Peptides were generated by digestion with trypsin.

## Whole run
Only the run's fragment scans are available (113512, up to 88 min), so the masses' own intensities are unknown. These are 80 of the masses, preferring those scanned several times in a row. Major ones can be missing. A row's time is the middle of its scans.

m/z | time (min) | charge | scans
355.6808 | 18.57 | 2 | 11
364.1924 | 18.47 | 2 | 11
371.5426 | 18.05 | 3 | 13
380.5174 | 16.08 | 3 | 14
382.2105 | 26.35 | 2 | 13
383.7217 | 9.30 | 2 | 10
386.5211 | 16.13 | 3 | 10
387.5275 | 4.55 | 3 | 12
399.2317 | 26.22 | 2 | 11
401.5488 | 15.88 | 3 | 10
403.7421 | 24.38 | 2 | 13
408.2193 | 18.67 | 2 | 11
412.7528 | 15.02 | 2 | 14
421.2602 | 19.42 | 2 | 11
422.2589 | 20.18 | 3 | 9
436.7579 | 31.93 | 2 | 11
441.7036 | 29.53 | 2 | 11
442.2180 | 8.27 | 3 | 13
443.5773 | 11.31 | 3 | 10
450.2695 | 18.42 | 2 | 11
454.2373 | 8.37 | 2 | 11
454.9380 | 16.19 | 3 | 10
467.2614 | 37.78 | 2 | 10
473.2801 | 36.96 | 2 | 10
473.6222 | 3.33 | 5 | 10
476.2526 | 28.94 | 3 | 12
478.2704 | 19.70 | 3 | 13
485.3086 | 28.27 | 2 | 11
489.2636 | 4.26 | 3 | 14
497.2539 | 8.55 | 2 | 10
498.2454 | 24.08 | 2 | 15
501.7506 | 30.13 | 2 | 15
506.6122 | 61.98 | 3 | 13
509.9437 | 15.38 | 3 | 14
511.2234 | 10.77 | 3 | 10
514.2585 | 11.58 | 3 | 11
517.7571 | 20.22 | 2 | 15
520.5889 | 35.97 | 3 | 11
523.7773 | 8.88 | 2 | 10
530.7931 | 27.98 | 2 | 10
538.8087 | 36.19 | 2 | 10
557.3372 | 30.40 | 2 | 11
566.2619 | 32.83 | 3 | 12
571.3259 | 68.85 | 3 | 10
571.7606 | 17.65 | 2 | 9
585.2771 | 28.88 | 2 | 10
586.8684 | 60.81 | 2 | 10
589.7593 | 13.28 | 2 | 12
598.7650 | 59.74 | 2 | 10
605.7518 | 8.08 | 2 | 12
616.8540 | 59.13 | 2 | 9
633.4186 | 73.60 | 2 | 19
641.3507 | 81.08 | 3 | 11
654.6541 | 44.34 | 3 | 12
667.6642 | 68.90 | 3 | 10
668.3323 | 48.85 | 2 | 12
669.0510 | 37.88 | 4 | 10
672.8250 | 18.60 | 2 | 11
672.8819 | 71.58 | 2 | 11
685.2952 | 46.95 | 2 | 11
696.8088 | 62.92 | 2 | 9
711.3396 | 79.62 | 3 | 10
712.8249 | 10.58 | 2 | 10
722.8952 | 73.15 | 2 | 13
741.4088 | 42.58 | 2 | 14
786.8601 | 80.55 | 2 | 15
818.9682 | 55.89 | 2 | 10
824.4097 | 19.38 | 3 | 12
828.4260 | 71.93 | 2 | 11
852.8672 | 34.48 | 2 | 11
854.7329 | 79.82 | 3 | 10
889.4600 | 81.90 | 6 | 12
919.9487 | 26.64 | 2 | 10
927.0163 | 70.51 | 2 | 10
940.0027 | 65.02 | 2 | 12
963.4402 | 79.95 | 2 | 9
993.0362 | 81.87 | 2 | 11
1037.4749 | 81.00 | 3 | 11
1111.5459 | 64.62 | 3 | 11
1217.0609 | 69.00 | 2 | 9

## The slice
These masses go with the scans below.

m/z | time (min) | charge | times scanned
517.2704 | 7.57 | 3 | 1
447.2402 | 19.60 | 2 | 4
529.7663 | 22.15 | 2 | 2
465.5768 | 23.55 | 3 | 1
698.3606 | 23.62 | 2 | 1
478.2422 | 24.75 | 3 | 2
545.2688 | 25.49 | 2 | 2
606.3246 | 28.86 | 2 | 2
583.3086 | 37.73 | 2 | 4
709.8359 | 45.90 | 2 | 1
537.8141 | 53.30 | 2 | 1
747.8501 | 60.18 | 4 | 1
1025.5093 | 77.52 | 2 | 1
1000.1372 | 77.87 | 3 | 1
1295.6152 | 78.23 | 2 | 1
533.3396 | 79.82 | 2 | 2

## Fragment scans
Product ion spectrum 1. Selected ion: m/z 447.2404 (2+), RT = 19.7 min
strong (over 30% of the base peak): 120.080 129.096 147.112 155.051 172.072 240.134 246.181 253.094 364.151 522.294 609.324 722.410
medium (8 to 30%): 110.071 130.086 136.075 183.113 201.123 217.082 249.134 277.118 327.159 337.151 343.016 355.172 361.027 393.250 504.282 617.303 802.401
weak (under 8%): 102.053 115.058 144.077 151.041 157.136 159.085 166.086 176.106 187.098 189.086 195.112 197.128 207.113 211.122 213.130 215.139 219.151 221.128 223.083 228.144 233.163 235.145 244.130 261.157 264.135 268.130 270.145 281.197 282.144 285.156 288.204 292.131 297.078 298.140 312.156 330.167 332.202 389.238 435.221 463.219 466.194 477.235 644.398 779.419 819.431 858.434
Potential peptides: {"GNLSEFVK": 0.99}
Matched peaks: [(147.11, "y1"), (246.18, "y2"), (393.25, "y3"), (522.29, "y4"), (609.32, "y5"), (722.41, "y6"), (172.07, "b2"), (285.16, "b3"), (130.09, "y1-NH3"), (504.28, "y4-H2O"), (819.43, "y7-NH3"), (268.13, "b3-NH3"), (144.08, "a2"), (183.11, "internal LS-H2O"), (189.09, "internal SE-CO"), (201.12, "internal LS"), (217.08, "internal SE"), (277.12, "internal EF"), (312.16, "internal LSE-H2O"), (330.17, "internal LSE"), (364.15, "internal SEF"), (463.22, "internal SEFV"), (477.24, "internal LSEF"), (120.08, "imm F")]

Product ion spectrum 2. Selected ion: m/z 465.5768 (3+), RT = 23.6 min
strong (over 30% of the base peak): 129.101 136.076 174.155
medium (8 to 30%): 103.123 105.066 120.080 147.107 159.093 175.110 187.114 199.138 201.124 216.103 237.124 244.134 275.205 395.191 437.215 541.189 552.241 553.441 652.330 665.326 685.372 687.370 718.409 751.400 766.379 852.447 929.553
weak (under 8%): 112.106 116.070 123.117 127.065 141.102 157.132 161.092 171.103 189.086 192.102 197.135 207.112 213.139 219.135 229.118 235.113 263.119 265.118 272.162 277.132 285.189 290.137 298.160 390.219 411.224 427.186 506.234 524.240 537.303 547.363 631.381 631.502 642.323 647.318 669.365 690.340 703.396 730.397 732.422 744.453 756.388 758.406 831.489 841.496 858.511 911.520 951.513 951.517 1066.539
Potential peptides: {"SQLDVTVDFDKK": 0.90}
Matched peaks: [(275.21, "y2"), (537.30, "y4"), (652.33, "y5"), (751.40, "y6"), (852.45, "y7"), (951.51, "y8"), (1066.54, "y9"), (129.10, "y1-H2O"), (427.19, "b4-NH3"), (120.08, "imm F")]

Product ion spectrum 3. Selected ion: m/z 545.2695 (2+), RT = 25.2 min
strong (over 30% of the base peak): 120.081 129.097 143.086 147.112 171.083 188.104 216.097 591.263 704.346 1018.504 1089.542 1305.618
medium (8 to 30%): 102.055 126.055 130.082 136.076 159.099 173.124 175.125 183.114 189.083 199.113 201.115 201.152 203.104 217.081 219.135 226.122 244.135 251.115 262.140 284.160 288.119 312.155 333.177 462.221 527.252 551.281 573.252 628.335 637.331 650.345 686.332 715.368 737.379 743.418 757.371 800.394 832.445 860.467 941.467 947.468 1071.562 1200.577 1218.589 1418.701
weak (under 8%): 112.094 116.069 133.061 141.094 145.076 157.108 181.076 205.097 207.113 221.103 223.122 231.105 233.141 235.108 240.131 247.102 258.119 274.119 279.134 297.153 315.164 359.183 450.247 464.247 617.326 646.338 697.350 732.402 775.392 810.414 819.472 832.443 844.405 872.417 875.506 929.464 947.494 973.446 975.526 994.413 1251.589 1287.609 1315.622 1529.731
Potential peptides: {"AADKIEEADK": 0.90}
Matched peaks: [(147.11, "y1"), (262.14, "y2"), (333.18, "y3"), (462.22, "y4"), (591.26, "y5"), (704.35, "y6"), (832.44, "y7"), (947.47, "y8"), (1018.50, "y9"), (628.34, "b6"), (757.37, "b7"), (315.16, "y3-H2O"), (573.25, "y5-H2O"), (686.33, "y6-H2O"), (929.46, "y8-H2O"), (1089.54, "prec"), (102.06, "imm E")]

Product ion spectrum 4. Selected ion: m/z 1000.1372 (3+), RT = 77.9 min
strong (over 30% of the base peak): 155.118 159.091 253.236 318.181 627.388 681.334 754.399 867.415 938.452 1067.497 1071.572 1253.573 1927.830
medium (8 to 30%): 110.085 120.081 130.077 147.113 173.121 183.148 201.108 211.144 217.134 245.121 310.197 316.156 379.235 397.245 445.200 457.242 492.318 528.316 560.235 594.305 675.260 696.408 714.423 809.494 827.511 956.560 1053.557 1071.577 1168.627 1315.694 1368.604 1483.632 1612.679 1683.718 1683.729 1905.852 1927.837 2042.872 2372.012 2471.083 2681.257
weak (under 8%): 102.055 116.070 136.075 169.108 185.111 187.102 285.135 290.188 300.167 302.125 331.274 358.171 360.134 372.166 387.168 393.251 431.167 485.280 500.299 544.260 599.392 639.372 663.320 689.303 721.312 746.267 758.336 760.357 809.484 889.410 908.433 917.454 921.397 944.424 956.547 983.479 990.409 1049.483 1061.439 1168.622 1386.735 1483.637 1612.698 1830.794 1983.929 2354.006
Potential peptides: {"[Delta:H(2)C(2)]-KYPIVSIEDPFAEDDWEAWSHFYK": 0.90}
Matched peaks: [(147.11, "y1"), (457.24, "y3"), (594.31, "y4"), (681.33, "y5"), (867.42, "y6"), (938.45, "y7"), (1067.50, "y8"), (1253.57, "y9"), (1368.60, "y10"), (1483.63, "y11"), (1612.68, "y12"), (1683.72, "y13"), (1830.79, "y14"), (1927.83, "y15"), (2042.87, "y16"), (2372.01, "y19"), (2471.08, "y20"), (2681.26, "y22"), (155.12, "b1"), (318.18, "b2"), (528.32, "b4"), (627.39, "b5"), (714.42, "b6"), (827.51, "b7"), (956.55, "b8"), (1071.57, "b9"), (1168.63, "b10"), (1315.69, "b11"), (1386.74, "b12"), (663.32, "y5-H2O"), (1049.48, "y8-H2O"), (2354.01, "y19-H2O"), (300.17, "b2-H2O"), (696.41, "b6-H2O"), (809.49, "b7-H2O"), (1053.56, "b9-H2O"), (290.19, "a2"), (599.39, "a5"), (183.15, "internal PI-CO"), (211.14, "internal PI"), (285.14, "internal HF"), (372.17, "internal SHF"), (387.17, "internal WEA"), (397.25, "internal PIVS"), (560.24, "internal PFAED"), (639.37, "internal PIVSIE"), (675.26, "internal PFAEDD"), (102.06, "imm E"), (120.08, "imm F"), (136.08, "imm Y"), (159.09, "imm W")]

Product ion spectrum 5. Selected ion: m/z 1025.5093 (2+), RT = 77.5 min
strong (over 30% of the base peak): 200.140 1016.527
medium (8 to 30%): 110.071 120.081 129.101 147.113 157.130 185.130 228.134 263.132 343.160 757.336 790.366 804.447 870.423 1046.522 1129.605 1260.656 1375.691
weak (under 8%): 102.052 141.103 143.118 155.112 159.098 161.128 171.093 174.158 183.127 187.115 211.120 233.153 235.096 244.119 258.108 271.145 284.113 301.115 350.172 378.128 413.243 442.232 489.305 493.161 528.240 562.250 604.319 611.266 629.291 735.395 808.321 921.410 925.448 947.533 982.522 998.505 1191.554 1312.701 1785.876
Potential peptides: {"ALLDDFDMIPDSLDTQIK": 0.99}
Matched peaks: [(147.11, "y1"), (489.31, "y4"), (604.32, "y5"), (804.45, "y7"), (1016.53, "y9"), (1129.61, "y10"), (1260.66, "y11"), (1375.69, "y12"), (185.13, "b2"), (413.24, "b4"), (790.37, "b7"), (921.41, "b8"), (129.10, "y1-H2O"), (998.51, "y9-H2O"), (378.13, "internal DDF"), (493.16, "internal DDFD"), (120.08, "imm F")]

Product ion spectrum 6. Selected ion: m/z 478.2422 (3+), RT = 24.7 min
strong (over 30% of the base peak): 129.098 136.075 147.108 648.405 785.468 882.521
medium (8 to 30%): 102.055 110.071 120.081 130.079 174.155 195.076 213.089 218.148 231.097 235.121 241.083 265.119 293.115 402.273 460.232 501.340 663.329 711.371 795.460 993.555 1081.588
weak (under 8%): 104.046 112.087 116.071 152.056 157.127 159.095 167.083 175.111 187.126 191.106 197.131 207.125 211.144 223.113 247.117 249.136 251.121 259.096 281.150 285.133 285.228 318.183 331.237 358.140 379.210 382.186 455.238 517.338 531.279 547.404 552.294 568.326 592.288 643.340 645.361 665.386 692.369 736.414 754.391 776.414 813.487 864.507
Potential peptides: {"EEYEPHFVALAK": 0.99}
Matched peaks: [(218.15, "y2"), (331.24, "y3"), (402.27, "y4"), (501.34, "y5"), (648.41, "y6"), (785.47, "y7"), (882.52, "y8"), (259.10, "b2"), (993.56, "y9-H2O"), (643.34, "y11-H2O++"), (241.08, "b2-H2O"), (102.06, "a1"), (231.10, "a2"), (207.13, "internal PH-CO"), (235.12, "internal PH"), (265.12, "internal EY-CO"), (285.13, "internal HF"), (293.12, "internal EY"), (318.18, "internal FVA"), (382.19, "internal PHF"), (455.24, "internal HFVA"), (552.29, "internal PHFVA"), (110.07, "imm H"), (120.08, "imm F"), (136.08, "imm Y")]

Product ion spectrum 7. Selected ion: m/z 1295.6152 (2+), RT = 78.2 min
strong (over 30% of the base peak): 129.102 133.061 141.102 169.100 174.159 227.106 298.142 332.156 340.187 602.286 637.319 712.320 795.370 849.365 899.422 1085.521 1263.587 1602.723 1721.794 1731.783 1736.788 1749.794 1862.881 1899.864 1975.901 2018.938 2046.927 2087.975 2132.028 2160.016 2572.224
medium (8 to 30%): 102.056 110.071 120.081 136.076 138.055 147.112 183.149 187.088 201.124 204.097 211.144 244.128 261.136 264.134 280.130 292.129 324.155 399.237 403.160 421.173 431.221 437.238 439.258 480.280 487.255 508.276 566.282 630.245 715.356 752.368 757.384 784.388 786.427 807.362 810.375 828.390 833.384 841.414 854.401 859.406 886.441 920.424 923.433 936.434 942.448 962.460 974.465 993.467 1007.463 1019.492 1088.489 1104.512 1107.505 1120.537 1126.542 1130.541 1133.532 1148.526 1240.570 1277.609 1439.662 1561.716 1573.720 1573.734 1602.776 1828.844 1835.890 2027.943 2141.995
Potential peptides: {"APEPLEFDINNPDHFYFIVAGAN": 0.99}
Matched peaks: [(133.06, "y1"), (204.10, "y2"), (332.16, "y4"), (431.22, "y5"), (169.10, "b2"), (298.14, "b3"), (508.28, "b5"), (637.32, "b6"), (784.39, "b7"), (899.42, "b8"), (1126.54, "b10"), (1240.57, "b11"), (795.37, "b14++"), (1736.79, "b15"), (1899.86, "b16"), (2046.93, "b17"), (2160.02, "b18"), (1561.72, "y14-NH3"), (280.13, "b3-H2O"), (2142.00, "b18-H2O"), (141.10, "a2"), (480.28, "a5"), (2018.94, "a17"), (324.16, "internal PEP"), (340.19, "internal EPL"), (437.24, "internal PEPL"), (487.26, "internal PLEF"), (566.28, "internal PEPLE"), (602.29, "internal PLEFD"), (102.06, "imm E"), (110.07, "imm H"), (120.08, "imm F"), (136.08, "imm Y")]

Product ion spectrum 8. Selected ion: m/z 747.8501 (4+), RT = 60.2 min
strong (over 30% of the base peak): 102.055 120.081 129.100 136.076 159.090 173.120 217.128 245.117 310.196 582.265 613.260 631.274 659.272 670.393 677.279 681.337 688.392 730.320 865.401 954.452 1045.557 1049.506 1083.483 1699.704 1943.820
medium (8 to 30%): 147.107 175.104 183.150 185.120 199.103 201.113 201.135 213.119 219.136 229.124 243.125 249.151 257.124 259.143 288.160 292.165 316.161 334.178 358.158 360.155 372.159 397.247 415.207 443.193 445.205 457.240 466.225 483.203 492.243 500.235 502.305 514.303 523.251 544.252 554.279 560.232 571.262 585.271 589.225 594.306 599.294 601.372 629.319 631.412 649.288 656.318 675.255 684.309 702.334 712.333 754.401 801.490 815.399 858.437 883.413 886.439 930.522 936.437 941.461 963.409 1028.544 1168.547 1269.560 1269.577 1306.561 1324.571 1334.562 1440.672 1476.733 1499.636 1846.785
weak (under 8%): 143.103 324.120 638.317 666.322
Compared with scan 4, the neutral mass is about 10.02 Da lighter. Shared peaks include that scan's y3, y4 and y5.
Potential peptides: {"KYPIVSIEDPFAEDDWEAW[Oxidation]SHFYK": 0.90}
Matched peaks: [(457.24, "y3"), (229.12, "y3++"), (594.31, "y4"), (681.34, "y5"), (883.41, "y6"), (954.45, "y7"), (1083.48, "y8"), (1269.58, "y9"), (1499.64, "y11"), (1699.70, "y13"), (1846.79, "y14"), (1943.82, "y15"), (292.17, "b2"), (502.31, "b4"), (601.37, "b5"), (688.39, "b6"), (801.49, "b7"), (930.52, "b8"), (1045.56, "b9"), (865.40, "y6-H2O"), (936.44, "y7-H2O"), (963.41, "y15-H2O++"), (670.39, "b6-H2O"), (1028.54, "b9-NH3"), (360.16, "internal DPF"), (397.25, "internal PIVS"), (560.23, "internal PFAED"), (102.06, "imm E"), (120.08, "imm F"), (136.08, "imm Y"), (159.09, "imm W")]

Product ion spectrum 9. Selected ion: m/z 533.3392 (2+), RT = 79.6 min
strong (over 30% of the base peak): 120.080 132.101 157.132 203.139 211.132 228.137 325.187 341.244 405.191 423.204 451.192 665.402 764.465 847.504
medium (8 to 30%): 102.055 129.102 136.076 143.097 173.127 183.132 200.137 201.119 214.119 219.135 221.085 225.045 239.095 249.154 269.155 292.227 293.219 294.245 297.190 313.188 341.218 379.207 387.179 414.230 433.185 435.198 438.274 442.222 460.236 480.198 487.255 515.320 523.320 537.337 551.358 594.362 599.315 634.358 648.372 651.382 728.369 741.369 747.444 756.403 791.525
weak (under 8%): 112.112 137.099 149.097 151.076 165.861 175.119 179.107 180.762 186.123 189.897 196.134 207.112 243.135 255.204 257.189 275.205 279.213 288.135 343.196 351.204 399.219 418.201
Potential peptides: {"LNIPINVVAL": 0.99}
Matched peaks: [(132.10, "y1"), (203.14, "y2"), (515.32, "y5"), (228.14, "b2"), (341.22, "b3"), (438.27, "b4"), (551.36, "b5"), (665.40, "b6"), (764.47, "b7"), (648.37, "b6-NH3"), (747.44, "b7-NH3"), (200.14, "a2"), (313.19, "internal NVV"), (325.19, "internal NIP"), (594.36, "internal PINVVA")]

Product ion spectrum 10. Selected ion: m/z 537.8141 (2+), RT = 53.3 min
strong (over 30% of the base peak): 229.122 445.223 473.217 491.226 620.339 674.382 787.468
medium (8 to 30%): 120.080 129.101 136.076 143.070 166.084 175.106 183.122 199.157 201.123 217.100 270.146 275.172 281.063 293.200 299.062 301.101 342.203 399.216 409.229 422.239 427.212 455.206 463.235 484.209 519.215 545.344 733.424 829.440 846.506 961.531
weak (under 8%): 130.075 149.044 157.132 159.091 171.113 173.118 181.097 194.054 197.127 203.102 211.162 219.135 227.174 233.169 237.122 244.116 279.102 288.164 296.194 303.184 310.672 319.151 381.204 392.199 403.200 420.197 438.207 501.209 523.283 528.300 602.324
Potential peptides: {"LDLLPTFGAK": 0.99}
Matched peaks: [(275.17, "y3"), (422.24, "y4"), (523.28, "y5"), (620.34, "y6"), (310.67, "y6++"), (733.42, "y7"), (846.51, "y8"), (961.53, "y9"), (229.12, "b2"), (342.20, "b3"), (129.10, "y1-H2O"), (602.32, "y6-H2O"), (201.12, "a2"), (403.20, "internal PTFG"), (120.08, "imm F")]

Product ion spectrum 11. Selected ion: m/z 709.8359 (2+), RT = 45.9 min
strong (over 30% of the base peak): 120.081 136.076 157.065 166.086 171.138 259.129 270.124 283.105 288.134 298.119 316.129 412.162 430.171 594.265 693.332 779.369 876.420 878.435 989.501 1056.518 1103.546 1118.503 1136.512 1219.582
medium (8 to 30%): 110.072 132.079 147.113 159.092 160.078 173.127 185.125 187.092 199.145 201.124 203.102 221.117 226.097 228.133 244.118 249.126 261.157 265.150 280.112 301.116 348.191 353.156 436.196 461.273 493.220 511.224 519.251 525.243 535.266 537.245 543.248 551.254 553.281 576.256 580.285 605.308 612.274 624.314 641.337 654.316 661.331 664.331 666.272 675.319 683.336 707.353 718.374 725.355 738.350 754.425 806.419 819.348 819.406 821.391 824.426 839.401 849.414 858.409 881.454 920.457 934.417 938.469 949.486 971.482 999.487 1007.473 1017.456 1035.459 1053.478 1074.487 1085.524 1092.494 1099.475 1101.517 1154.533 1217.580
Potential peptides: {"EWNLGTGHGTTVF": 0.99}
Matched peaks: [(166.09, "y1"), (265.15, "y2"), (661.33, "y6"), (819.41, "y8"), (876.42, "y9"), (989.50, "y10"), (1103.55, "y11"), (316.13, "b2"), (430.17, "b3"), (543.25, "b4"), (1053.48, "b10"), (1154.53, "b11"), (348.19, "y3-H2O"), (858.41, "y9-H2O"), (971.48, "y10-H2O"), (1085.52, "y11-H2O"), (298.12, "b2-H2O"), (412.16, "b3-H2O"), (525.24, "b4-H2O"), (934.42, "b9-H2O"), (1035.46, "b10-H2O"), (1136.51, "b11-H2O"), (288.13, "a2"), (353.16, "internal GTGH"), (110.07, "imm H"), (120.08, "imm F"), (159.09, "imm W")]

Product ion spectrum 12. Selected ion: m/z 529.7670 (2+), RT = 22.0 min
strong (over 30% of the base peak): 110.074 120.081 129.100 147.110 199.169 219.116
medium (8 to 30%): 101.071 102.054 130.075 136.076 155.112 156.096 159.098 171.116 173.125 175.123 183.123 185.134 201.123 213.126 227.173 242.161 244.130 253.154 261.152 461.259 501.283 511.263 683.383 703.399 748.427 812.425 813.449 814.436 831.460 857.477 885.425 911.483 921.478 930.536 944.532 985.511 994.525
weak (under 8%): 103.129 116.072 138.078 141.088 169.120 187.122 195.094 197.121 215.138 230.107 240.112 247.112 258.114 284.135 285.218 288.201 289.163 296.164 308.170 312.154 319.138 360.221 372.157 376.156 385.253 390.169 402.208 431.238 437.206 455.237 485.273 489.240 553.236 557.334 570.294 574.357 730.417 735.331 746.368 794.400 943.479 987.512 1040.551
Potential peptides: {"M[Oxidation]VELM[Oxidation]YIK": 0.99}
Matched peaks: [(147.11, "y1"), (570.29, "y4"), (683.38, "y5"), (812.43, "y6"), (911.48, "y7"), (247.11, "b2"), (376.16, "b3"), (489.24, "b4"), (748.43, "y6-CH4SO"), (794.40, "y6-H2O"), (312.15, "b3-CH4SO"), (219.12, "a2"), (102.05, "imm E"), (136.08, "imm Y")]

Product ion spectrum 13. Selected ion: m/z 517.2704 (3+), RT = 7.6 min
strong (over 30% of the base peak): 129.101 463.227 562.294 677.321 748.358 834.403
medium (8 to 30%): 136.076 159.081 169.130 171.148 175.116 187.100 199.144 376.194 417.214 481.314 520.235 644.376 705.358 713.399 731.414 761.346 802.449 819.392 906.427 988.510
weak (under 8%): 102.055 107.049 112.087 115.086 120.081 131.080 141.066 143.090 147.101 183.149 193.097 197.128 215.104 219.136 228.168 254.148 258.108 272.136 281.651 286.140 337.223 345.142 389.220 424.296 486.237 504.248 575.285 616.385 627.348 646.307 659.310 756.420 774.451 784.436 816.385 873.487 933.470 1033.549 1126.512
Potential peptides: {"KVPVGYSAADVSSNR": 0.99}
Matched peaks: [(376.19, "y3"), (463.23, "y4"), (562.29, "y5"), (281.65, "y5++"), (677.32, "y6"), (748.36, "y7"), (819.39, "y8"), (906.43, "y9"), (1126.51, "y11"), (228.17, "b2"), (424.30, "b4"), (481.31, "b5"), (644.38, "b6"), (731.41, "b7"), (802.45, "b8"), (873.49, "b9"), (988.51, "b10"), (272.14, "y2-NH3"), (659.31, "y6-H2O"), (627.35, "b6-NH3"), (713.40, "b7-H2O"), (784.44, "b8-H2O"), (616.39, "a6"), (774.45, "a8"), (197.13, "internal VP"), (215.10, "internal DV"), (254.15, "internal PVG"), (258.11, "internal AAD"), (286.14, "internal ADV"), (345.14, "internal SAAD"), (417.21, "internal PVGY"), (504.25, "internal PVGYS"), (575.29, "internal PVGYSA"), (112.09, "imm R-NH3"), (136.08, "imm Y")]

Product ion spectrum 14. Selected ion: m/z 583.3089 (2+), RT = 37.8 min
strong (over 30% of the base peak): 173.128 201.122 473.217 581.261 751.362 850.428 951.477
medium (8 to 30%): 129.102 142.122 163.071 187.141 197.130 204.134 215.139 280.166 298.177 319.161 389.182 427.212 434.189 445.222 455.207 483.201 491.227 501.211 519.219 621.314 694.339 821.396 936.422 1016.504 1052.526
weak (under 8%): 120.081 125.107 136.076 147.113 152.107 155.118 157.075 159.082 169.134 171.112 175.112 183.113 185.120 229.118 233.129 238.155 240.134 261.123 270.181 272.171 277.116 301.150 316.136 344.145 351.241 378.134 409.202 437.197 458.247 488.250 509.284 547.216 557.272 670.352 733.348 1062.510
Potential peptides: {"LTTVGLFDDGK": 0.99}
Matched peaks: [(147.11, "y1"), (204.13, "y2"), (319.16, "y3"), (434.19, "y4"), (581.26, "y5"), (694.34, "y6"), (751.36, "y7"), (850.43, "y8"), (951.48, "y9"), (1052.53, "y10"), (215.14, "b2"), (129.10, "y1-H2O"), (301.15, "y3-H2O"), (733.35, "y7-H2O"), (197.13, "b2-H2O"), (298.18, "b3-H2O"), (187.14, "a2"), (171.11, "internal GL"), (173.13, "internal TV-CO"), (183.11, "internal TV-H2O"), (201.12, "internal TV"), (270.18, "internal VGL"), (120.08, "imm F")]

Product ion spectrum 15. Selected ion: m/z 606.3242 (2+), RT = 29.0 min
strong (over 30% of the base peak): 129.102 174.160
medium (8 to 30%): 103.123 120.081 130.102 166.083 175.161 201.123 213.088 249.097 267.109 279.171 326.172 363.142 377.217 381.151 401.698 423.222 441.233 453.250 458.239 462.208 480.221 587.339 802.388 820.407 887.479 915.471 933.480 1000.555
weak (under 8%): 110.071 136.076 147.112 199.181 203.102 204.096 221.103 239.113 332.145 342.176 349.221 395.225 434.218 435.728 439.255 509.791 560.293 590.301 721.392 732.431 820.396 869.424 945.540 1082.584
Potential peptides: {"EHNVKPDILF": 0.99}
Matched peaks: [(279.17, "y2"), (732.43, "y6"), (945.54, "y8"), (267.11, "b2"), (381.15, "b3"), (480.22, "b4"), (820.40, "b7"), (933.48, "b8"), (249.10, "b2-H2O"), (363.14, "b3-H2O"), (462.21, "b4-H2O"), (590.30, "b5-H2O"), (802.39, "b7-H2O"), (401.70, "b7-H2O++"), (915.47, "b8-H2O"), (458.24, "b8-H2O++"), (239.11, "a2"), (326.17, "internal PDI"), (439.26, "internal PDIL"), (110.07, "imm H"), (120.08, "imm F")]

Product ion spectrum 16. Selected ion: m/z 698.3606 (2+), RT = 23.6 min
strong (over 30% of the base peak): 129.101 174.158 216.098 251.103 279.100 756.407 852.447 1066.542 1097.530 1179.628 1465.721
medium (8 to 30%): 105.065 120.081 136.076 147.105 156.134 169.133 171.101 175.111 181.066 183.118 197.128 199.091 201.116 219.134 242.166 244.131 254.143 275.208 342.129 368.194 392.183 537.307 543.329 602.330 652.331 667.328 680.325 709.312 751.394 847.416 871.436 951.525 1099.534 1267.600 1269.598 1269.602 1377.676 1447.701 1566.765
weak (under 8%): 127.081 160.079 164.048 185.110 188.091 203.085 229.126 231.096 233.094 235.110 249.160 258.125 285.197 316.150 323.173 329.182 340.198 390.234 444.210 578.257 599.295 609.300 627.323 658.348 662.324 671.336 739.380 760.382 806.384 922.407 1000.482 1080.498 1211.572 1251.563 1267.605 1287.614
Potential peptides: {"SQLDVTVDFDKK via the M+1 peak": 0.99}
Matched peaks: [(275.21, "y2"), (390.23, "y3"), (537.31, "y4"), (652.33, "y5"), (751.39, "y6"), (852.45, "y7"), (951.53, "y8"), (1066.54, "y9"), (1179.63, "y10"), (216.10, "b2"), (329.18, "b3"), (444.21, "b4"), (129.10, "y1-H2O"), (120.08, "imm F")]

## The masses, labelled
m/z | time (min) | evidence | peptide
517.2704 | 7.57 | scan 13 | KVPVGYSAADVSSNR
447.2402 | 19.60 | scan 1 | GNLSEFVK
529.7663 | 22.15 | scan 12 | M[Oxidation]VELM[Oxidation]YIK
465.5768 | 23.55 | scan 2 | SQLDVTVDFDKK
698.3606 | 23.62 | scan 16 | SQLDVTVDFDKK via the M+1 peak
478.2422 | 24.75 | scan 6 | EEYEPHFVALAK
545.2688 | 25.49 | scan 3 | AADKIEEADK
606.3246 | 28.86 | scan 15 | EHNVKPDILF
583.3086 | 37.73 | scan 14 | LTTVGLFDDGK
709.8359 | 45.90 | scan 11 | EWNLGTGHGTTVF
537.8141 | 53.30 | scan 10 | LDLLPTFGAK
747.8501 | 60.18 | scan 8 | KYPIVSIEDPFAEDDWEAW[Oxidation]SHFYK
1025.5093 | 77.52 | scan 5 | ALLDDFDMIPDSLDTQIK
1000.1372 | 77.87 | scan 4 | [Delta:H(2)C(2)]-KYPIVSIEDPFAEDDWEAWSHFYK
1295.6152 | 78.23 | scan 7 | APEPLEFDINNPDHFYFIVAGAN
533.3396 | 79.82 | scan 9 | LNIPINVVAL